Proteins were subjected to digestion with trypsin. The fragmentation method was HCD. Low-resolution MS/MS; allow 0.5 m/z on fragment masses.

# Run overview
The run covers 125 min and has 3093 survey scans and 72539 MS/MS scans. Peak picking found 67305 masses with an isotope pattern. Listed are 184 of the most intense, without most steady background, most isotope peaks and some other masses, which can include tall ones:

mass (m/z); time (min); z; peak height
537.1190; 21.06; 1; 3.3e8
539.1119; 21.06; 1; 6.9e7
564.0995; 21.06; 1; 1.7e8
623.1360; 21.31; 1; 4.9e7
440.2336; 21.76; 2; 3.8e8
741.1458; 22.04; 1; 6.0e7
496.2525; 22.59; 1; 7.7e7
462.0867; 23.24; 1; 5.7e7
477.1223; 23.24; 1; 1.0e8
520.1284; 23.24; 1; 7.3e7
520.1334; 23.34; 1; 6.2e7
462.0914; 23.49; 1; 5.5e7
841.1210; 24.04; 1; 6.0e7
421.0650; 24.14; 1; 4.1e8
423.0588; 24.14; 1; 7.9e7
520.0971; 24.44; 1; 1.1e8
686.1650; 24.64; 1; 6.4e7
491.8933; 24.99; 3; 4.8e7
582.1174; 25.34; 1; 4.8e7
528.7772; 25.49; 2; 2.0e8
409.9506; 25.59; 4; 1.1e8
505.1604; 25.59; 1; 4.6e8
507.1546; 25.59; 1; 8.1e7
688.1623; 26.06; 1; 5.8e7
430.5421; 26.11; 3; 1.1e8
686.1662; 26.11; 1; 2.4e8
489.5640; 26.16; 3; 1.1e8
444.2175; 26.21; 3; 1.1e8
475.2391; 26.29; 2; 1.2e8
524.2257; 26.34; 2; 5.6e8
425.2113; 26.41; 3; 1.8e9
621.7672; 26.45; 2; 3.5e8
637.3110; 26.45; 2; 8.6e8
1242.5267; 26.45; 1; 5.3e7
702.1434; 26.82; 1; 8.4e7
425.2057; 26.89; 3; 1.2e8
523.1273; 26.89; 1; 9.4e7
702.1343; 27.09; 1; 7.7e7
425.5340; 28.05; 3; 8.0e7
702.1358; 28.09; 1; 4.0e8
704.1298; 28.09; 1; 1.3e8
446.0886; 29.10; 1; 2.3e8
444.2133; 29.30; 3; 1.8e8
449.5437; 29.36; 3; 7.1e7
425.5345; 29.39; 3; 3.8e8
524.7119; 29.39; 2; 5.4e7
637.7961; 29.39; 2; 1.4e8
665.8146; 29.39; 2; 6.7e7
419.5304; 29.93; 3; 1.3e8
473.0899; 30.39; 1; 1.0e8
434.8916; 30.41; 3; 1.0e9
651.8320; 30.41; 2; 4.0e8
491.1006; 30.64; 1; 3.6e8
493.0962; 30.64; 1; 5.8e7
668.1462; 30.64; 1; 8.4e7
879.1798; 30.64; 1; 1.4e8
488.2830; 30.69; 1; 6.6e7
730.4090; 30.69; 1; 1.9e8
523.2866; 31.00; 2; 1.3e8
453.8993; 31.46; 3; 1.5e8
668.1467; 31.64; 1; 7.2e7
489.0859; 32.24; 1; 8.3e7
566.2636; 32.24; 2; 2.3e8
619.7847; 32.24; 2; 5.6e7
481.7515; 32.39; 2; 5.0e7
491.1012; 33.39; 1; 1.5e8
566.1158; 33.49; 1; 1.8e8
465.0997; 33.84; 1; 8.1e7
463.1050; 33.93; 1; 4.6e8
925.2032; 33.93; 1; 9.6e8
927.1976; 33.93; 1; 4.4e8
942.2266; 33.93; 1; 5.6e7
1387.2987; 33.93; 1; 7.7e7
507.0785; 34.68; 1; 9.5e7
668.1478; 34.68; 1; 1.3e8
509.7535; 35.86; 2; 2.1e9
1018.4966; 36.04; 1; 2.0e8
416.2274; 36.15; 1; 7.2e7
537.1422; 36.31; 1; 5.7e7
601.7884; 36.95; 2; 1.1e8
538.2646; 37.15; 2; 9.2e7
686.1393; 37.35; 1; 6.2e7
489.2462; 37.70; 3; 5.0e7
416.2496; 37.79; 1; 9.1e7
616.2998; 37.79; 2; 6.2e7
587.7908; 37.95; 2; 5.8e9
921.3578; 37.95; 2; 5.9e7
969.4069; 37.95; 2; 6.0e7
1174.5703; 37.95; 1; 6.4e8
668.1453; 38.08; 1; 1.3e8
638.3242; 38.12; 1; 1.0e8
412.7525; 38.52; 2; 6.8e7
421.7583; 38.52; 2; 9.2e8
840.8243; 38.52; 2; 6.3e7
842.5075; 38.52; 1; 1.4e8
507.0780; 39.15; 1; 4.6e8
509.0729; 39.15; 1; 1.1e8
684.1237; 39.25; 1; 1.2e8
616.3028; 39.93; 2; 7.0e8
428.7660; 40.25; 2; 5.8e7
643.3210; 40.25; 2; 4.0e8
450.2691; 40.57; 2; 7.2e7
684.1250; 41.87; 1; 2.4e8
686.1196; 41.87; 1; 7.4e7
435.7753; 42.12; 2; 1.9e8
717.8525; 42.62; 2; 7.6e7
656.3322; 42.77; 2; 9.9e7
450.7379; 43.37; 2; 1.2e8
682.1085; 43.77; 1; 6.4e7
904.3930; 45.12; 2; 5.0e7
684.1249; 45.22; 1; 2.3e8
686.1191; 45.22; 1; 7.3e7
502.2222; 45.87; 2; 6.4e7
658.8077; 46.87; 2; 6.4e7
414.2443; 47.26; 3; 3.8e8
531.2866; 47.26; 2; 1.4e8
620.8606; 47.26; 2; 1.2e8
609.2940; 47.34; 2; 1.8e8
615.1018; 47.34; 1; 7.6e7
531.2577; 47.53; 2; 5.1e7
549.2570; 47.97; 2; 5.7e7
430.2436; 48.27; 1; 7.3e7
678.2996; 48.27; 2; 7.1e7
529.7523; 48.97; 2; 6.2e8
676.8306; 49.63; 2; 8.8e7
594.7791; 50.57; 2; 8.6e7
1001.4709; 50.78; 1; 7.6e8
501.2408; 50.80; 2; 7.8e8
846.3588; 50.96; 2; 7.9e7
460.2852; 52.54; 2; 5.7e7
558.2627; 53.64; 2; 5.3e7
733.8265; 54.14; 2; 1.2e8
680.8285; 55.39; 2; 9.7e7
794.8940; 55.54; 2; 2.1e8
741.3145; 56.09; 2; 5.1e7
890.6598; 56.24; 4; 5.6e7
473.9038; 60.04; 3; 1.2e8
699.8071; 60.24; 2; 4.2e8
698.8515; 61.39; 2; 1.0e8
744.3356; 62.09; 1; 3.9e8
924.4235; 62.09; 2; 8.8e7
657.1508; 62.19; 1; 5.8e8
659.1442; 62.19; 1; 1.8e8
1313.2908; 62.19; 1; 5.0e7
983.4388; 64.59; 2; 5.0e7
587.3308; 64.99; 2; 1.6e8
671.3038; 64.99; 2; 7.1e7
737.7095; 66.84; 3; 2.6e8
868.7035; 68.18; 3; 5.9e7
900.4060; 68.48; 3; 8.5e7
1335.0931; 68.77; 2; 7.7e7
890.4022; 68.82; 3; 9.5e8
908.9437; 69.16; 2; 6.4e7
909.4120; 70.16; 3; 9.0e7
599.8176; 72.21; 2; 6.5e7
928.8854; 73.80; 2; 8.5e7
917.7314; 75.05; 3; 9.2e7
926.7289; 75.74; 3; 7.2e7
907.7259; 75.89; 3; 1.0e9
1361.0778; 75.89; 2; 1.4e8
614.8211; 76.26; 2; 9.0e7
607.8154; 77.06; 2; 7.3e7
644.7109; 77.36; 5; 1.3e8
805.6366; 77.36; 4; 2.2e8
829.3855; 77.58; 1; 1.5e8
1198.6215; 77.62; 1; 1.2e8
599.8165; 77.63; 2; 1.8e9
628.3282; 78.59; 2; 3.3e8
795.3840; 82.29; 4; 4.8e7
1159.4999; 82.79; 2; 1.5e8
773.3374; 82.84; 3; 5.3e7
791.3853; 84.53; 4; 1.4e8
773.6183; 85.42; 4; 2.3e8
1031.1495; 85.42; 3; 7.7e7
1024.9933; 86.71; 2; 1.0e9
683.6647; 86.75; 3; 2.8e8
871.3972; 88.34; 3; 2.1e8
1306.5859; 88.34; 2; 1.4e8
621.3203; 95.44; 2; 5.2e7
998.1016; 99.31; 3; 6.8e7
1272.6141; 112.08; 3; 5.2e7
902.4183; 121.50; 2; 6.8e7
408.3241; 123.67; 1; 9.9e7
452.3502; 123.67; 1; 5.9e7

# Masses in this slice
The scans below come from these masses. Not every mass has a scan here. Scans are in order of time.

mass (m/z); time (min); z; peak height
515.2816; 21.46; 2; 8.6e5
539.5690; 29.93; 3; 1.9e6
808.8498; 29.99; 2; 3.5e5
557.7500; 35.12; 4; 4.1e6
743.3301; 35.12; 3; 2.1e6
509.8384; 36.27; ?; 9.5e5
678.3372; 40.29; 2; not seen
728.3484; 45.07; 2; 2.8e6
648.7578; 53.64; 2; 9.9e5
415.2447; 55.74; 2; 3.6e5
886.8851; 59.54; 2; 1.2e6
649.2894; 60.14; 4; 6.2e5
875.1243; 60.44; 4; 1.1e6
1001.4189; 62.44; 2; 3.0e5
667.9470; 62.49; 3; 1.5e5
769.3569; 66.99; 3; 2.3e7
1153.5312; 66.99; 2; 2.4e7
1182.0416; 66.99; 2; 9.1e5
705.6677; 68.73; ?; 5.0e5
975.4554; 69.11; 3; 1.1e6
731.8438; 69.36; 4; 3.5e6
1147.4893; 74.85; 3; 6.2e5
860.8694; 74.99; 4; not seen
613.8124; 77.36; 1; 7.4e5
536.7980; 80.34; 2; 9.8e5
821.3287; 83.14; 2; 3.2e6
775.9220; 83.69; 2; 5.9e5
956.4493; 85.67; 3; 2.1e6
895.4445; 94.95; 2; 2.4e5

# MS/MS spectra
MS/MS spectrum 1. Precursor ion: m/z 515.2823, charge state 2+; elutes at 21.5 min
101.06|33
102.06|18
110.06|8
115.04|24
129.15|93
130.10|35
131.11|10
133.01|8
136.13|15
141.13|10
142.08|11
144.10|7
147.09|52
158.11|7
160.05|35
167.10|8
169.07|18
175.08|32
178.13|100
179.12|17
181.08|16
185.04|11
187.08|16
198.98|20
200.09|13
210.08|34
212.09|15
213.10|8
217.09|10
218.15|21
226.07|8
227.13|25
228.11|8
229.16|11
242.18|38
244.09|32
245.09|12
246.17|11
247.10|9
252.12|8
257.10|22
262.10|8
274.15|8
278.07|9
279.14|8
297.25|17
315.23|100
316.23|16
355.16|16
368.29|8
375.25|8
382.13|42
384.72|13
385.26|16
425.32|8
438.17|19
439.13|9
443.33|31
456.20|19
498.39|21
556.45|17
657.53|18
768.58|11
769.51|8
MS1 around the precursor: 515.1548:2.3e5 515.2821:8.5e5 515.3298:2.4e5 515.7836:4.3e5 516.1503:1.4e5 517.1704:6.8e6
Marked peaks:
147.09,y1
218.15,y2
315.23,y3
443.33,y4
556.45,y5
657.53,y6
245.09,b2
129.15,y1-H2O
297.25,y3-H2O
227.13,b2-H2O
355.16,b3-H2O
456.20,b4-H2O
217.09,a2
Ranked matches: {"EDQTLKPAK": "99%"}

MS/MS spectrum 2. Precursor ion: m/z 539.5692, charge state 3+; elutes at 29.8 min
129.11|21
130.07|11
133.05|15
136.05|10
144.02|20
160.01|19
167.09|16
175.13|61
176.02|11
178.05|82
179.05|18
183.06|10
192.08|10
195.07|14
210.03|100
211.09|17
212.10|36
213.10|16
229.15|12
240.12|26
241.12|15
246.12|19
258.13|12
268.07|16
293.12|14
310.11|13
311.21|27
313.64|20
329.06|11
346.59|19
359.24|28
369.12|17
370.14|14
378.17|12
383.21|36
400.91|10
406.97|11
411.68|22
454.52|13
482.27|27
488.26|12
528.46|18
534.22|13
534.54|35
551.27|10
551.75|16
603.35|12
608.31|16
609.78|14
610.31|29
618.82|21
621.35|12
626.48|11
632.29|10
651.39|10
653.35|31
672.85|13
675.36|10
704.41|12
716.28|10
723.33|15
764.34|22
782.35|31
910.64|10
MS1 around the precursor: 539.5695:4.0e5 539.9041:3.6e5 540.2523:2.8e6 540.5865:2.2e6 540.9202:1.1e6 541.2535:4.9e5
Marked peaks:
378.17,y3
653.35,y5
782.35,y6
534.54,y9(2+)
258.13,b2
621.35,b5
311.21,b5(2+)
129.11,y1-H2O
240.12,b2-H2O
603.35,b5-H2O
136.05,imm. Y
Ranked matches: {"KEYEATLEDC[Carbamidomethyl]C[Carbamidomethyl]AK": "99%"}

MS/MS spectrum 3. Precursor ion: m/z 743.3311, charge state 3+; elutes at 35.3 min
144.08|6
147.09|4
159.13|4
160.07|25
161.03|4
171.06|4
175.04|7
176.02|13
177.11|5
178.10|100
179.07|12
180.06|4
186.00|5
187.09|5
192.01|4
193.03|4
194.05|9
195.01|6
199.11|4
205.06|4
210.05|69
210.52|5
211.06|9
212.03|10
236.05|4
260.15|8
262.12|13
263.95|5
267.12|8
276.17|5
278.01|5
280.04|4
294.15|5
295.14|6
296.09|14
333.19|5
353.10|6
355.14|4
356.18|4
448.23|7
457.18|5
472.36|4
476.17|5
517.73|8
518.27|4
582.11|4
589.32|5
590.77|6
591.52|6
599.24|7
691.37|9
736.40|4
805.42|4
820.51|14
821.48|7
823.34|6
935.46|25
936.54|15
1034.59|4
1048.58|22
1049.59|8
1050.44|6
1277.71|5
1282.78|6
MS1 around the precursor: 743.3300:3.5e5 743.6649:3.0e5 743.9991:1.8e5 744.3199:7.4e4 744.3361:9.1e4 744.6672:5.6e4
Marked peaks:
175.04,y1
448.23,y3
691.37,y5
820.51,y6
935.46,y7
1048.58,y8
1277.71,y10
205.06,b2
333.19,b3
599.24,b5
736.40,b6
823.34,b7
590.77,b10(2+)
805.42,b7-H2O
1034.59,b9-H2O
159.13,imm. W
821.48,y6 M+1
936.54,y7 M+1
1049.59,y8 M+1
Ranked matches: {"FGQEHHSQTQLDENESWR": "99%"}

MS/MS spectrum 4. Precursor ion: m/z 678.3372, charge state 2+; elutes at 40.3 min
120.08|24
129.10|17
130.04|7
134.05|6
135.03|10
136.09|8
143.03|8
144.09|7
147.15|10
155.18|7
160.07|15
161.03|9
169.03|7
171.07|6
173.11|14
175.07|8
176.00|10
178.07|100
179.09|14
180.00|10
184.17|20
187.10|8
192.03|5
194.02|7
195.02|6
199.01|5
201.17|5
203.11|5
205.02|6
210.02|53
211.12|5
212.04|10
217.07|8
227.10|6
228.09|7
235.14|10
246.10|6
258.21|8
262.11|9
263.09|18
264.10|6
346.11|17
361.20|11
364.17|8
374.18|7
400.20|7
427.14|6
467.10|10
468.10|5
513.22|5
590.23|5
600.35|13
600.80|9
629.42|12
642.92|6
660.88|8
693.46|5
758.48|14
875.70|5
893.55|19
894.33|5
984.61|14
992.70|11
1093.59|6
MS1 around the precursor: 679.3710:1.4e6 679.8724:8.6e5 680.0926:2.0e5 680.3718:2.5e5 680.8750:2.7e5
Marked peaks:
147.15,y1
361.20,y3
893.55,y9
992.70,y10
1093.59,y11
263.09,b2
364.17,b3
129.10,y1-H2O
346.11,b3-H2O
235.14,a2
Ranked matches: {"FDTVSESGTATLK": "99%"}

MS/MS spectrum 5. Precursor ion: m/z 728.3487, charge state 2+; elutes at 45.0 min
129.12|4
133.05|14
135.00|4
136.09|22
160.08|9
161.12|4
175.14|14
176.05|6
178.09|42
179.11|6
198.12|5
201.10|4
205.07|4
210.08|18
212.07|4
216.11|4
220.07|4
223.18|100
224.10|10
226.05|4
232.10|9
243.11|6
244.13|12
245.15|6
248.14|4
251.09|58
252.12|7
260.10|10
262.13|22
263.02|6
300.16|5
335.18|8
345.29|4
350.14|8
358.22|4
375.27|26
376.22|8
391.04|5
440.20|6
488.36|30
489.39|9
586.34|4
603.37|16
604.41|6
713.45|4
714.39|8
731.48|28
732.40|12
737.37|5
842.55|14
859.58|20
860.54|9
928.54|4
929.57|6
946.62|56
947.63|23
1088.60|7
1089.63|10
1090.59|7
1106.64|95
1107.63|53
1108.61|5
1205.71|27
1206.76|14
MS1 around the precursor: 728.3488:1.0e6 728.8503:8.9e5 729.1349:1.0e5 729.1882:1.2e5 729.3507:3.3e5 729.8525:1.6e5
Marked peaks:
175.14,y1
262.13,y2
375.27,y3
488.36,y4
603.37,y5
731.48,y6
859.58,y7
946.62,y8
1106.64,y9
1205.71,y10
251.09,b2
350.14,b3
244.13,y2-H2O
358.22,y3-NH3
586.34,y5-NH3
713.45,y6-H2O
714.39,y6-NH3
842.55,y7-NH3
928.54,y8-H2O
929.57,y8-NH3
1088.60,y9-H2O
1089.63,y9-NH3
223.18,a2
136.09,imm. Y
376.22,y3 M+1
489.39,y4 M+1
604.41,y5 M+1
732.40,y6 M+1
860.54,y7 M+1
947.63,y8 M+1
1090.59,y9-NH3 M+1
1107.63,y9 M+1
1206.76,y10 M+1
Ranked matches: {"SYVC[Carbamidomethyl]SQQDILSR": "99%"}

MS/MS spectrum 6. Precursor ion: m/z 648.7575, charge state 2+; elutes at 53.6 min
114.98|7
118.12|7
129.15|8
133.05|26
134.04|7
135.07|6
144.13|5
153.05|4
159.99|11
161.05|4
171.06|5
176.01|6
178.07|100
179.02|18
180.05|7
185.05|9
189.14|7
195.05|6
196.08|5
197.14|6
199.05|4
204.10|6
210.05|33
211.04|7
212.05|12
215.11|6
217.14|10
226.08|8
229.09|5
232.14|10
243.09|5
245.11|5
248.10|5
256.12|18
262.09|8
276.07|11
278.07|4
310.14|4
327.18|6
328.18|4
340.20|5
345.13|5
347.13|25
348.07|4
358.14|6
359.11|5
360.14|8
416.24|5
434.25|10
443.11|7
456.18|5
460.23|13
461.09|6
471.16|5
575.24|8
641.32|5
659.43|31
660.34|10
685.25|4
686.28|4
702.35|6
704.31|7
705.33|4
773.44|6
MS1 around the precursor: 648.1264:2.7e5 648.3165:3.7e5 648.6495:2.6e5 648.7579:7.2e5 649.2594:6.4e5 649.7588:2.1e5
Marked peaks:
118.12,y1
217.14,y2
276.07,b2
347.13,b3
460.23,b4
575.24,b5
686.28,b6-H2O
248.10,a2
461.09,b4 M+1
Ranked matches: {"DC[Carbamidomethyl]ALDEDTC[Carbamidomethyl]VV": "90%"}

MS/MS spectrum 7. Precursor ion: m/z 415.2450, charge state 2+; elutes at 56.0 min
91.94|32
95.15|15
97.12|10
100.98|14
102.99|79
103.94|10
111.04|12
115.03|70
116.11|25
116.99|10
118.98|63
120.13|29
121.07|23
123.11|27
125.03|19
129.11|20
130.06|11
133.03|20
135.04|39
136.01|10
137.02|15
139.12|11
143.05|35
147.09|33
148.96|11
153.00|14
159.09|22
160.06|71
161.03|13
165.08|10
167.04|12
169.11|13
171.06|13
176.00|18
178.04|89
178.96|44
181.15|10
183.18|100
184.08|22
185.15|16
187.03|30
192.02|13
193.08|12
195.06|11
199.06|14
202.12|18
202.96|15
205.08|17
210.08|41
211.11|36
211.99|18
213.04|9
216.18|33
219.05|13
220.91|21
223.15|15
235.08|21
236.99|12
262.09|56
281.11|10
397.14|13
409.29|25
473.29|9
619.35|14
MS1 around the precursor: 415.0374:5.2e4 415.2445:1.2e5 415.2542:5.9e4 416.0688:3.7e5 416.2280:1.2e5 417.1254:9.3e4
Marked peaks:
147.09,y1
262.09,y2
409.29,y3
619.35,y5
129.11,y1-H2O
183.18,a2
Ranked matches: {"PIPIFDK": "25%", "PLPIFDK": "25%"}
Leucine and isoleucine cannot be told apart here.

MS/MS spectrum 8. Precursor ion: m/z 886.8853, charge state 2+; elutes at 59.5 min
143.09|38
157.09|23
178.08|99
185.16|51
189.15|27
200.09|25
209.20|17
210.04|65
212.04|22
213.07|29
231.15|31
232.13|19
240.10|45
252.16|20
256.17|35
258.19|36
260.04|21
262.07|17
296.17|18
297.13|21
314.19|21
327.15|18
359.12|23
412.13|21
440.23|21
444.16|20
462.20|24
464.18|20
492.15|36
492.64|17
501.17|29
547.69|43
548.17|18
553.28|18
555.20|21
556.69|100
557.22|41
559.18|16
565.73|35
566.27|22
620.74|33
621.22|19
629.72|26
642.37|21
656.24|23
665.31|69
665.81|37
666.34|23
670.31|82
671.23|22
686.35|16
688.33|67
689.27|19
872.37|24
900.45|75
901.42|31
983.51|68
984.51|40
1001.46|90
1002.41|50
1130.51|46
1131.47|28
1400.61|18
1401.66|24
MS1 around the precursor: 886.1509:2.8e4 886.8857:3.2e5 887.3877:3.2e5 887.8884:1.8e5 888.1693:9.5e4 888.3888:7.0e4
Marked peaks:
189.15,y2
260.04,y3
444.16,y5
688.33,b6
900.45,b8
1001.46,b9
1130.51,b10
1400.61,b13
209.20,b2-H2O
440.23,b4-H2O
555.20,b5-H2O
670.31,b6-H2O
983.51,b9-H2O
872.37,a8
671.23,b6-H2O M+1
689.27,b6 M+1
901.42,b8 M+1
984.51,b9-H2O M+1
1002.41,b9 M+1
1131.47,b10 M+1
Ranked matches: {"EPAC[Carbamidomethyl]DDPDTEQAALAAV": "99%"}

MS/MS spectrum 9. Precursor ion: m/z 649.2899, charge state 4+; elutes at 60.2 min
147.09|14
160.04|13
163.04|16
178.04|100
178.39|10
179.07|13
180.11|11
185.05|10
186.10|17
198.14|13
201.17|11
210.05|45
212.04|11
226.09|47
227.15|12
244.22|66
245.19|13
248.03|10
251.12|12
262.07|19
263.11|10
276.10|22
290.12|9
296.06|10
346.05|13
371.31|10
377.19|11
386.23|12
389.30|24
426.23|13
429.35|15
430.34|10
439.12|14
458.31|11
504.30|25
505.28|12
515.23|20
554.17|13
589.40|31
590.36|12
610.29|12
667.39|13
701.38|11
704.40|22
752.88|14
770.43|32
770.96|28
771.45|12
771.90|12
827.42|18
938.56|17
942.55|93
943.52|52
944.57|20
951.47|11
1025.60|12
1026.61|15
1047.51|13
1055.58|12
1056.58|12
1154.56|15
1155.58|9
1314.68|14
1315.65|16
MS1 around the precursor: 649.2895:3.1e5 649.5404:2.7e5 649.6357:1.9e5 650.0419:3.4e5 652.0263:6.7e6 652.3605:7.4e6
Marked peaks:
147.09,y1
244.22,y2
429.35,y4
589.40,y5
704.40,y6
426.23,y7(2+)
938.56,y8
1025.60,y9
1154.56,y10
1314.68,y11
439.12,y11(3+)
770.43,y13(2+)
389.30,b3
504.30,b4
667.39,b5
827.42,b6
942.55,b7
1055.58,b8
226.09,y2-H2O
371.31,b3-H2O
590.36,y5 M+1
943.52,b7 M+1
1155.58,y10 M+1
Ranked matches: {"KLFDYC[Carbamidomethyl]DIPQC[Carbamidomethyl]ESSFDC[Carbamidomethyl]GKPK": "99%"}

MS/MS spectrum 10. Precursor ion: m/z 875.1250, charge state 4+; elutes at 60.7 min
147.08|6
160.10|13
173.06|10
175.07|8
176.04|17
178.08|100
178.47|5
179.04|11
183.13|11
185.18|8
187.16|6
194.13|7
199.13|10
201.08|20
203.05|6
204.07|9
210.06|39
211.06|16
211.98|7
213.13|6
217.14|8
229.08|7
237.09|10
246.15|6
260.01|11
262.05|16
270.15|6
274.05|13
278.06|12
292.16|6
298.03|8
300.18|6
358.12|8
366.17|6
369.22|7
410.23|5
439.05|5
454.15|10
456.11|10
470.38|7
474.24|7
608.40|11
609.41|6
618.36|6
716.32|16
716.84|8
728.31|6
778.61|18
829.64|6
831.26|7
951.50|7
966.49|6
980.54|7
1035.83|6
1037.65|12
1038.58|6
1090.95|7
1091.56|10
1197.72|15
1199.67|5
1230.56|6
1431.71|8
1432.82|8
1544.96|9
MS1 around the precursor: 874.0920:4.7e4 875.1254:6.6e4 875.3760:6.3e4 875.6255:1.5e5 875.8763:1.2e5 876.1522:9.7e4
Marked peaks:
608.40,y5
778.61,y7
980.54,y9
1037.65,y10
1197.72,y11
1431.71,y13
1544.96,y14
260.01,b4(2+)
1038.58,y10 M+1
1432.82,y13 M+1
Ranked matches: {"EVEC[Carbamidomethyl]TTYSEIC[Carbamidomethyl]TM[Carbamidomethyl]EYIPHC[Carbamidomethyl]GSDGIVYGNR": "30%", "EVEC[Carbamidomethyl]TTYSEIC[Carbamidomethyl]TM[Carbamidomethyl]EYLPHC[Carbamidomethyl]GSDGIVYGNR": "5%"}
Leucine and isoleucine cannot be told apart here.

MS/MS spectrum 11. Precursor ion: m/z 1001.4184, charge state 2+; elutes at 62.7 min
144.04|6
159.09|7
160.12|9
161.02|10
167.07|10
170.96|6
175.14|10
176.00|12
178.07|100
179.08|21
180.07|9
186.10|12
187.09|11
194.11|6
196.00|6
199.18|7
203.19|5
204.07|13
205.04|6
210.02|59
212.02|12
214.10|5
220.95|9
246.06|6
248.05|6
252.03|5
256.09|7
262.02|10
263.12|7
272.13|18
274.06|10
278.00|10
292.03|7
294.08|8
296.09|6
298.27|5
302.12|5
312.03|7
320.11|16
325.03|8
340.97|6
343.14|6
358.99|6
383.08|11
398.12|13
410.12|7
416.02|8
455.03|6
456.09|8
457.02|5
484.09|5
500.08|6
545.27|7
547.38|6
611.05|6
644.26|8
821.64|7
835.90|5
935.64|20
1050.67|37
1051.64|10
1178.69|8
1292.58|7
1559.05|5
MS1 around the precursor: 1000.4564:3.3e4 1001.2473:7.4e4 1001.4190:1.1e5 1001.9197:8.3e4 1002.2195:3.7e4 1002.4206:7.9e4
Marked peaks:
175.14,y1
272.13,y2
545.27,y4
821.64,y6
935.64,y8
1050.67,y9
1178.69,y10
1292.58,y11
320.11,b3
611.05,b5
302.12,b3-H2O
292.03,a3
1051.64,y9 M+1
Ranked matches: {"GDM[Oxidation]MC[Carbamidomethyl]VNQN[Deamidated]GGYLC[Carbamidomethyl]IPR": "98%"}

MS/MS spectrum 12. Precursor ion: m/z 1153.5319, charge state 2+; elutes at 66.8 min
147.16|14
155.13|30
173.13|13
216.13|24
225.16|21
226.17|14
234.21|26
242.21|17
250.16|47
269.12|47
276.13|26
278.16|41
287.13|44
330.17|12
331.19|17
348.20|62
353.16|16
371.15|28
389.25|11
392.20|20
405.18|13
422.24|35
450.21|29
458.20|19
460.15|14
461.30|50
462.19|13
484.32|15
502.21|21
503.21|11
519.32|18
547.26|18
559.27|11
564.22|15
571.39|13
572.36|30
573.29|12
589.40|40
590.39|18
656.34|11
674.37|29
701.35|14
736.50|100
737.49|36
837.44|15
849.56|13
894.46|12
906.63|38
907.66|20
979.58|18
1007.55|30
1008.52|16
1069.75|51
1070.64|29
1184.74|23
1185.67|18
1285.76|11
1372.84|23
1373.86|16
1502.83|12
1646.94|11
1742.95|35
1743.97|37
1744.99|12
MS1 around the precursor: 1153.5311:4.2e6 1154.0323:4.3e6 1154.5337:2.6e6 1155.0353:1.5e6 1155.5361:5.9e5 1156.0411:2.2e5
Marked peaks:
147.16,y1
234.21,y2
348.20,y3
461.30,y4
589.40,y5
736.50,y6
849.56,y7
906.63,y8
1069.75,y9
1184.74,y10
1285.76,y11
1372.84,y12
1742.95,y16
173.13,b2
287.13,b3
450.21,b4
564.22,b5
216.13,y2-H2O
330.17,y3-H2O
331.19,y3-NH3
571.39,y5-H2O
572.36,y5-NH3
155.13,b2-H2O
269.12,b3-H2O
547.26,b5-NH3
701.35,b7-NH3
422.24,a4
462.19,y4 M+1
573.29,y5-NH3 M+1
590.39,y5 M+1
737.49,y6 M+1
907.66,y8 M+1
1070.64,y9 M+1
1185.67,y10 M+1
1373.86,y12 M+1
1743.97,y16 M+1
Ranked matches: {"ATNYNPGSESTDYGIFQINSK": "99%"}

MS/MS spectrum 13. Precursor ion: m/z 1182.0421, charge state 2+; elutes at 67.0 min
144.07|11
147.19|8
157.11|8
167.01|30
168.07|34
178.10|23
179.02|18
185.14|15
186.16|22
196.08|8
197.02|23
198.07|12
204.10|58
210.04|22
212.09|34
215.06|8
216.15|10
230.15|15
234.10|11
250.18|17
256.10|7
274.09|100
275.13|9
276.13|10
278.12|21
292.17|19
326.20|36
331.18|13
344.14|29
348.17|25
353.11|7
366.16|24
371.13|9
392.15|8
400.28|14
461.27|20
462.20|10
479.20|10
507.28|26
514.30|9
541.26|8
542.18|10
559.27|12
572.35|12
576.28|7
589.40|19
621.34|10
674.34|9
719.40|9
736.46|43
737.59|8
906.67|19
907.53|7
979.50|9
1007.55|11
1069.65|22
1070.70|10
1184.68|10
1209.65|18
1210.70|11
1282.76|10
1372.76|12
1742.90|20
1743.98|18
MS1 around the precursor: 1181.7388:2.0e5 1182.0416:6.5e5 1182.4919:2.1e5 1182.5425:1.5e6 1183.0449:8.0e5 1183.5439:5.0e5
Against scan 12, the neutral mass is about 57.02 Da heavier. Shared peaks include that scan's y4, y5, y6, y8, y9, y10, y12 and y16. Shifted by that mass: that scan's b2 to 230.15, b3 to 344.14, b4 to 507.28, b5 to 621.34.
Marked peaks:
147.19,y1
234.10,y2
348.17,y3
461.27,y4
589.40,y5
736.46,y6
906.67,y8
1069.65,y9
1184.68,y10
1372.76,y12
1742.90,y16
230.15,b2
344.14,b3
507.28,b4
621.34,b5
216.15,y2-H2O
331.18,y3-NH3
572.35,y5-NH3
719.40,y6-NH3
212.09,b2-H2O
326.20,b3-H2O
479.20,a4
737.59,y6 M+1
907.53,y8 M+1
1070.70,y9 M+1
1743.98,y16 M+1
Ranked matches: {"[Carbamidomethyl]-ATNYNPGSESTDYGIFQINSK": "75%"}

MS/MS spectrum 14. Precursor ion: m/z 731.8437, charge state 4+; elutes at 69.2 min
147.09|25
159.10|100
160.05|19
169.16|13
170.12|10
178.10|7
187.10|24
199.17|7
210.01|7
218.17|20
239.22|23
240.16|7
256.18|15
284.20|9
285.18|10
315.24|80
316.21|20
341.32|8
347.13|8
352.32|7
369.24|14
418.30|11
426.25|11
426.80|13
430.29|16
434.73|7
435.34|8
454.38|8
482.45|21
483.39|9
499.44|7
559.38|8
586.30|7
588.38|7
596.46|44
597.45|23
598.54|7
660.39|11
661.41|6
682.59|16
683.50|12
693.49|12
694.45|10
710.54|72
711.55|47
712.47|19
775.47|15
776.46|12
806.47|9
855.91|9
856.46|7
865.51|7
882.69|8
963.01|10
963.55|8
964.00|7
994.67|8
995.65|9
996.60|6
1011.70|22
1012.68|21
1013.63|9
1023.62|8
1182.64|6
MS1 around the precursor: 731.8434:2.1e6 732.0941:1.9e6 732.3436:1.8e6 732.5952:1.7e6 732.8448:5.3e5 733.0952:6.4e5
Marked peaks:
147.09,y1
218.17,y2
315.24,y3
430.29,y4
559.38,y5
660.39,y6
775.47,y7
1023.62,y9
256.18,b2
369.24,b3
482.45,b4
596.46,b5
710.54,b6
1011.70,b8
239.22,b2-NH3
352.32,b3-NH3
693.49,b6-NH3
341.32,a3
454.38,a4
159.10,imm. W
483.39,b4 M+1
597.45,b5 M+1
661.41,y6 M+1
Ranked matches: {"VRLLNNWDVC[Carbamidomethyl]ADM[Carbamidomethyl]VGTFTDTEDPAK": "50%", "VRLLNNWDVC[Carbamidomethyl]AD[Carbamidomethyl]MVGTFTDTEDPAK": "20%"}
The peaks do not settle the modification site.

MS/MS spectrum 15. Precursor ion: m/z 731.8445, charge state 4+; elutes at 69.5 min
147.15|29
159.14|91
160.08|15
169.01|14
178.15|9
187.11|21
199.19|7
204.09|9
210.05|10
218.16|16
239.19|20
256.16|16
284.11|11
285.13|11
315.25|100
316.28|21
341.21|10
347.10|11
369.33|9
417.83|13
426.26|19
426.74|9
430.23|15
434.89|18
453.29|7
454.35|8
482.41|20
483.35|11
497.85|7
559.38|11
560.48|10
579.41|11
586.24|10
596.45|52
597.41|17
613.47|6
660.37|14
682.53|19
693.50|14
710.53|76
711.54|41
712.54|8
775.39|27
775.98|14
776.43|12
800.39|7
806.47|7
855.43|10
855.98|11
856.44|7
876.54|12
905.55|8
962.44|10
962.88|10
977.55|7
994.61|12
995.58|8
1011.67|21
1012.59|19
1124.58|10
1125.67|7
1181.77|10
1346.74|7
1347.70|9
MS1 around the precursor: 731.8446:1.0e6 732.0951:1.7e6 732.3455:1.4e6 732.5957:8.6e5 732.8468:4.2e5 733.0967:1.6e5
Marked peaks:
147.15,y1
218.16,y2
315.25,y3
430.23,y4
559.38,y5
660.37,y6
775.39,y7
876.54,y8
1124.58,y10
256.16,b2
369.33,b3
482.41,b4
596.45,b5
710.53,b6
1011.67,b8
239.19,b2-NH3
579.41,b5-NH3
693.50,b6-NH3
994.61,b8-NH3
341.21,a3
454.35,a4
159.14,imm. W
597.41,b5 M+1
711.54,b6 M+1
995.58,b8-NH3 M+1
1125.67,y10 M+1
Ranked matches: {"VRLLNNWDVC[Carbamidomethyl]ADM[Carbamidomethyl]VGTFTDTEDPAK": "45%", "VRLLNNWDVC[Carbamidomethyl]AD[Carbamidomethyl]MVGTFTDTEDPAK": "25%"}
The peaks do not settle the modification site.

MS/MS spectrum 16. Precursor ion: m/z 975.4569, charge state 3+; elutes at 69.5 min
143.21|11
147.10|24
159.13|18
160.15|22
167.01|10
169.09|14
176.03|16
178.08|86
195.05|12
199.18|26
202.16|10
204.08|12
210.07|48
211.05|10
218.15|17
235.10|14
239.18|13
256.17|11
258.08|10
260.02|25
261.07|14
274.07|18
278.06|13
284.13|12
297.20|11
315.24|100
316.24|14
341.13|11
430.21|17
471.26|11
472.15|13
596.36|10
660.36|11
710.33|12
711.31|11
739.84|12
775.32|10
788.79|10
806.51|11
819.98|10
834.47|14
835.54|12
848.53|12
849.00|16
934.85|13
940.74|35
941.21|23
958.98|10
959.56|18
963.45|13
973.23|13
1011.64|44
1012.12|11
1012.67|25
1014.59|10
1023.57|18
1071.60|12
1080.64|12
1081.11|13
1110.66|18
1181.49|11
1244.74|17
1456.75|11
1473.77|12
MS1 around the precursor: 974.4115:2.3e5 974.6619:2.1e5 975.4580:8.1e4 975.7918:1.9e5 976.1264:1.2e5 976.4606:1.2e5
Marked peaks:
147.10,y1
218.15,y2
315.24,y3
430.21,y4
660.36,y6
775.32,y7
1023.57,y9
1181.49,y11
256.17,b2
596.36,b5
710.33,b6
1011.64,b8
1110.66,b9
1456.75,b12
297.20,y3-H2O
239.18,b2-NH3
159.13,imm. W
Ranked matches: {"VRLLNNWDVC[Carbamidomethyl]ADM[Carbamidomethyl]VGTFTDTEDPAK": "65%", "VRLLNNWDVC[Carbamidomethyl]AD[Carbamidomethyl]MVGTFTDTEDPAK": "5%"}
The peaks do not settle the modification site.

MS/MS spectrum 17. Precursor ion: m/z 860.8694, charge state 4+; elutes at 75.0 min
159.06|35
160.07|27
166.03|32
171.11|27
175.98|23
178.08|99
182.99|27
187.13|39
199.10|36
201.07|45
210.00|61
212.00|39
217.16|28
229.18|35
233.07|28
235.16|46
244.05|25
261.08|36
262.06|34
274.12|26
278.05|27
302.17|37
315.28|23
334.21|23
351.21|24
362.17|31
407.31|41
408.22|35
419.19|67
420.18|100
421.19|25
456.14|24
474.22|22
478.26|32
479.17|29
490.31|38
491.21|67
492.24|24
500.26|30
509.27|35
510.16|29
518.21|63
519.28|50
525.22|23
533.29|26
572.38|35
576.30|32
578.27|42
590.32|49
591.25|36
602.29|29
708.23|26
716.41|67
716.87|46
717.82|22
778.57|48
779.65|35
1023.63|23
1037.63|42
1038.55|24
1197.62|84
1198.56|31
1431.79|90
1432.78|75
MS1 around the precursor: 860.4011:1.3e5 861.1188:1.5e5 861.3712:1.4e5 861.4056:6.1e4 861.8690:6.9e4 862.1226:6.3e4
Marked peaks:
509.27,y4
778.57,y7
1037.63,y10
1197.62,y11
1431.79,y13
716.41,y13(2+)
229.18,b2
518.21,b4
500.26,b4-H2O
602.29,b5-NH3
1038.55,y10 M+1
1198.56,y11 M+1
1432.78,y13 M+1
Ranked matches: {"EVEC[Carbamidomethyl]TTYSEIC[Carbamidomethyl]TMEYIPHC[Carbamidomethyl]GSDGIVYGNR": "90%"}

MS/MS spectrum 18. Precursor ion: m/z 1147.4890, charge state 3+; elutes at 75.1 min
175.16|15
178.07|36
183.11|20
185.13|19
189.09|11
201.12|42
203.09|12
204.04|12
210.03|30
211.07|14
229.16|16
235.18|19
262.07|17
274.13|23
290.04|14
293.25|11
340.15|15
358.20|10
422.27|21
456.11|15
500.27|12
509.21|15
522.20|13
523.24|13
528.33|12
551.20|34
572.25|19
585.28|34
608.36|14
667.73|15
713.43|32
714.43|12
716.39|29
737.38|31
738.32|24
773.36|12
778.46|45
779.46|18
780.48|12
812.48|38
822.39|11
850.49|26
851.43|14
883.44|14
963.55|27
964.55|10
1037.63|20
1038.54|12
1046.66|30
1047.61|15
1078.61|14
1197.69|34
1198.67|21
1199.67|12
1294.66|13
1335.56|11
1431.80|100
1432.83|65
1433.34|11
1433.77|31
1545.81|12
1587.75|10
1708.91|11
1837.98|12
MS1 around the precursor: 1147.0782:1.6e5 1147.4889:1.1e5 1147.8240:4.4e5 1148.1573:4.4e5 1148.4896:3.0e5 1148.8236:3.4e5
The same neutral mass as scan 17, at another charge and at about the same time. Shared peaks include that scan's b2, y4, y7, y10, y11, y13 and y13(2+).
Marked peaks:
175.16,y1
509.21,y4
608.36,y5
778.46,y7
1037.63,y10
1197.69,y11
1431.80,y13
716.39,y13(2+)
773.36,y14(2+)
229.16,b2
358.20,b3
883.44,b7
737.38,b12(2+)
963.55,y9-NH3
340.15,b3-H2O
500.27,b4-H2O
201.12,a2
779.46,y7 M+1
964.55,y9-NH3 M+1
1038.54,y10 M+1
1198.67,y11 M+1
1432.83,y13 M+1
Ranked matches: {"EVEC[Carbamidomethyl]TTYSEIC[Carbamidomethyl]TMEYIPHC[Carbamidomethyl]GSDGIVYGNR": "90%"}

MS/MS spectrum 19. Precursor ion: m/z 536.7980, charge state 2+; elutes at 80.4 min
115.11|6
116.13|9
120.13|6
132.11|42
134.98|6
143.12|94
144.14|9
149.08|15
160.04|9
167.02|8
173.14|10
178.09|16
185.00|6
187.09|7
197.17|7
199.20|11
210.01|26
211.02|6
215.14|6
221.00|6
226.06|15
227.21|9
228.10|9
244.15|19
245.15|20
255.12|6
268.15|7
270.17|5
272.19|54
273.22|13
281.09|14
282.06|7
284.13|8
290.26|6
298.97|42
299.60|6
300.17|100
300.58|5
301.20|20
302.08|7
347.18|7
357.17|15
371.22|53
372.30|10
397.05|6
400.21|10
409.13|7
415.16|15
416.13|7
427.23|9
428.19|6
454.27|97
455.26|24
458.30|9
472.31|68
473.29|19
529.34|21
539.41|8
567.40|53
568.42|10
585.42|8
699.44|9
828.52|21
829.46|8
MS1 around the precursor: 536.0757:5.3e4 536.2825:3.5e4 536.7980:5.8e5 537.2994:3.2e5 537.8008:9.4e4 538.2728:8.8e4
Marked peaks:
132.11,y1
245.15,y2
300.17,b2
371.22,b3
472.31,b4
585.42,b5
699.44,b6
828.52,b7
115.11,y1-NH3
357.17,y3-NH3
454.27,b4-H2O
567.40,b5-H2O
143.12,a1
272.19,a2
372.30,b3 M+1
455.26,b4-H2O M+1
473.29,b4 M+1
568.42,b5-H2O M+1
829.46,b7 M+1
Ranked matches: {"[Carbamidomethyl]-LEATINELI": "65%", "LE[Carbamidomethyl]ATINELI": "10%"}
The peaks do not settle the modification site.

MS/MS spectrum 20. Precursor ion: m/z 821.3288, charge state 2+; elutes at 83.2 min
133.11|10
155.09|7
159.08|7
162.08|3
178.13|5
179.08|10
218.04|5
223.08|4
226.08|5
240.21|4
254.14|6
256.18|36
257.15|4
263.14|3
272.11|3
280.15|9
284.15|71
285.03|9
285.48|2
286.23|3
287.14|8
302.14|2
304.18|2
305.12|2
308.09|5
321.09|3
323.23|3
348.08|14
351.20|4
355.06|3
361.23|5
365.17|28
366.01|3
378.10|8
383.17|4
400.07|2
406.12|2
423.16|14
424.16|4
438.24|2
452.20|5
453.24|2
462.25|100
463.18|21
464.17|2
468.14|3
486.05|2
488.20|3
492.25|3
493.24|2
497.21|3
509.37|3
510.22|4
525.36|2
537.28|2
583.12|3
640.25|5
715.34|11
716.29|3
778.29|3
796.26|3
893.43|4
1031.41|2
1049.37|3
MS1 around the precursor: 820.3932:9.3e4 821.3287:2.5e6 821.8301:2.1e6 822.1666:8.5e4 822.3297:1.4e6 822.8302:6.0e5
Marked peaks:
179.08,y1
365.17,y2
462.25,y3
715.34,y6
218.04,b2
378.10,b3
640.25,b5
348.08,y2-NH3
796.26,b7-H2O
497.21,a4
159.08,imm. W
366.01,y2 M+1
463.18,y3 M+1
716.29,y6 M+1
Ranked matches: {"GC[Carbamidomethyl]C[Carbamidomethyl]FDSSIPGVPWC[Carbamidomethyl]": "99%"}

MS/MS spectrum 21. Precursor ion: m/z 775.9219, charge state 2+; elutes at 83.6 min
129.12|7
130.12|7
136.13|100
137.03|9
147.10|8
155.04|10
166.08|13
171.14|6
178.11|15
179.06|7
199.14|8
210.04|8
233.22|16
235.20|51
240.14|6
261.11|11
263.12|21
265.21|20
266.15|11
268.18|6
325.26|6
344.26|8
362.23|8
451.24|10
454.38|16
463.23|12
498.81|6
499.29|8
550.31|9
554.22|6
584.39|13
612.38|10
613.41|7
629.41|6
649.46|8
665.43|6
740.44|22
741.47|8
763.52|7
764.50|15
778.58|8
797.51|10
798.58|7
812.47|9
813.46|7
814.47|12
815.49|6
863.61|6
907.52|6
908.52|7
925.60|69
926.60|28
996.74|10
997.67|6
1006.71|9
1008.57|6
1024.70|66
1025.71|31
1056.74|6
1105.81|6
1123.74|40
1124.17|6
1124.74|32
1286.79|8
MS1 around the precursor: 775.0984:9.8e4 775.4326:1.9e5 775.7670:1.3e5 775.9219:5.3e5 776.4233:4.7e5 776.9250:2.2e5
Marked peaks:
166.08,y1
265.21,y2
261.11,b2
362.23,b3
612.38,b5
740.44,b6
797.51,b7
925.60,b8
1024.70,b9
1123.74,b10
1286.79,b11
344.26,b3-H2O
907.52,b8-H2O
908.52,b8-NH3
1006.71,b9-H2O
1105.81,b10-H2O
233.22,a2
584.39,a5
136.13,imm. Y
741.47,b6 M+1
926.60,b8 M+1
1025.71,b9 M+1
Ranked matches: {"FLTIHQGQVVYVF": "99%"}

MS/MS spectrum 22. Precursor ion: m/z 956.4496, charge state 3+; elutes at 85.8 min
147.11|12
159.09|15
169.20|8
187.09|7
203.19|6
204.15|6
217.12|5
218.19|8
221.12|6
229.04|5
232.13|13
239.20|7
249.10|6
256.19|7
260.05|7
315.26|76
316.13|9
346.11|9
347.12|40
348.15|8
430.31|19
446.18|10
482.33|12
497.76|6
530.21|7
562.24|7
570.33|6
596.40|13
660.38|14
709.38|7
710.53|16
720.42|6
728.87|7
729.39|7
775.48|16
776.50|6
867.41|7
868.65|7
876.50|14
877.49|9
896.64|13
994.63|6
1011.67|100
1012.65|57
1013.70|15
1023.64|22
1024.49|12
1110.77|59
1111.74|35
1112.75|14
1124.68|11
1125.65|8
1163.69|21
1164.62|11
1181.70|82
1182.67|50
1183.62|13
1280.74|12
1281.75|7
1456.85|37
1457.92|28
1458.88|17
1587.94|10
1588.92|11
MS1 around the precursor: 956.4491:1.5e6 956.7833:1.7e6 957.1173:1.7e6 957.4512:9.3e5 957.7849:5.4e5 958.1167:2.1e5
Marked peaks:
147.11,y1
218.19,y2
315.26,y3
430.31,y4
660.38,y6
775.48,y7
876.50,y8
1023.64,y9
1124.68,y10
1181.70,y11
1280.74,y12
256.19,b2
482.33,b4
596.40,b5
710.53,b6
896.64,b7
1011.67,b8
1110.77,b9
1456.85,b12
728.87,b12(2+)
1587.94,b13
1163.69,y11-H2O
239.20,b2-NH3
994.63,b8-NH3
868.65,a7
159.09,imm. W
776.50,y7 M+1
877.49,y8 M+1
1012.65,b8 M+1
1024.49,y9 M+1
1111.74,b9 M+1
1125.65,y10 M+1
1182.67,y11 M+1
1281.75,y12 M+1
1457.92,b12 M+1
1588.92,b13 M+1
Ranked matches: {"VRLLNNWDVC[Carbamidomethyl]ADMVGTFTDTEDPAK": "99%"}

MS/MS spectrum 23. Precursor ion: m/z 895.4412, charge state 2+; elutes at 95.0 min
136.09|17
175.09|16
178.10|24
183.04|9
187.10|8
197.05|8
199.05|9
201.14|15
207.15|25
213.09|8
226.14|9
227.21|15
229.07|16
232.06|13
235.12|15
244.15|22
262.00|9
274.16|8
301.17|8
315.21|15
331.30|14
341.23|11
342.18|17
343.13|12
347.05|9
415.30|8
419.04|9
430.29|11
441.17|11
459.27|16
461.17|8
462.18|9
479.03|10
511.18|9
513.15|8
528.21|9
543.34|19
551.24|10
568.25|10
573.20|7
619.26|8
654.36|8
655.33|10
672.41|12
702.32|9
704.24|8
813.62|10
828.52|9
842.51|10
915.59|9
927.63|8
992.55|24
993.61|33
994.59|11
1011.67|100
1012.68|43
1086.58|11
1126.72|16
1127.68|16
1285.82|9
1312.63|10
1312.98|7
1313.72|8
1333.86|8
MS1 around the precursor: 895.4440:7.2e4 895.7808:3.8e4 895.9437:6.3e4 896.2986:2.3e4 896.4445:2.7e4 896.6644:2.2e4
Marked peaks:
175.09,y1
232.06,y2
331.30,y3
543.34,y5
672.41,y6
1011.67,y9
1126.72,y10
1312.63,y11
235.12,b2
654.36,y6-H2O
655.33,y6-NH3
993.61,y9-H2O
461.17,b4-NH3
207.15,a2
994.59,y9-H2O M+1
1012.68,y9 M+1
Ranked matches: {"SFNEWDPLEEVIVGR": "99%"}

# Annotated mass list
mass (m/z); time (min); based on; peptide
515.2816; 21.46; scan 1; EDQTLKPAK
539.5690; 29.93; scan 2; KEYEATLEDC[Carbamidomethyl]C[Carbamidomethyl]AK
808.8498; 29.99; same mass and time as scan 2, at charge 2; KEYEATLEDC[Carbamidomethyl]C[Carbamidomethyl]AK
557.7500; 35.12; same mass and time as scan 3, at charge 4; FGQEHHSQTQLDENESWR
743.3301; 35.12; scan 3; FGQEHHSQTQLDENESWR
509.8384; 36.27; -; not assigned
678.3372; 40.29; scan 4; FDTVSESGTATLK
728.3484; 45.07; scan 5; SYVC[Carbamidomethyl]SQQDILSR
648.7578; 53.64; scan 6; DC[Carbamidomethyl]ALDEDTC[Carbamidomethyl]VV
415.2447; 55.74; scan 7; PIPIFDK (only a guess)
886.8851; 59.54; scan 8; EPAC[Carbamidomethyl]DDPDTEQAALAAV
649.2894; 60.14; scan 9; KLFDYC[Carbamidomethyl]DIPQC[Carbamidomethyl]ESSFDC[Carbamidomethyl]GKPK
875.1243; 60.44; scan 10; EVEC[Carbamidomethyl]TTYSEIC[Carbamidomethyl]TM[Carbamidomethyl]EYIPHC[Carbamidomethyl]GSDGIVYGNR (only a guess)
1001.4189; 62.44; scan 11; GDM[Oxidation]MC[Carbamidomethyl]VNQN[Deamidated]GGYLC[Carbamidomethyl]IPR
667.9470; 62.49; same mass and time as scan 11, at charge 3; GDM[Oxidation]MC[Carbamidomethyl]VNQN[Deamidated]GGYLC[Carbamidomethyl]IPR
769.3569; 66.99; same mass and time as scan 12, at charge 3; ATNYNPGSESTDYGIFQINSK
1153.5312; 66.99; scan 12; ATNYNPGSESTDYGIFQINSK
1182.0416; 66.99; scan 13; [Carbamidomethyl]-ATNYNPGSESTDYGIFQINSK (uncertain)
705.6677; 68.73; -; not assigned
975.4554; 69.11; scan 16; VRLLNNWDVC[Carbamidomethyl]ADM[Carbamidomethyl]VGTFTDTEDPAK (uncertain)
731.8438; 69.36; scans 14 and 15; VRLLNNWDVC[Carbamidomethyl]ADM[Carbamidomethyl]VGTFTDTEDPAK (only a guess)
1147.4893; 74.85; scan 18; EVEC[Carbamidomethyl]TTYSEIC[Carbamidomethyl]TMEYIPHC[Carbamidomethyl]GSDGIVYGNR
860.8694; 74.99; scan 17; EVEC[Carbamidomethyl]TTYSEIC[Carbamidomethyl]TMEYIPHC[Carbamidomethyl]GSDGIVYGNR
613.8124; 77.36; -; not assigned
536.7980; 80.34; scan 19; [Carbamidomethyl]-LEATINELI (uncertain)
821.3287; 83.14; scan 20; GC[Carbamidomethyl]C[Carbamidomethyl]FDSSIPGVPWC[Carbamidomethyl]
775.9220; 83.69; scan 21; FLTIHQGQVVYVF
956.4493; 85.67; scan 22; VRLLNNWDVC[Carbamidomethyl]ADMVGTFTDTEDPAK
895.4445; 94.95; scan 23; SFNEWDPLEEVIVGR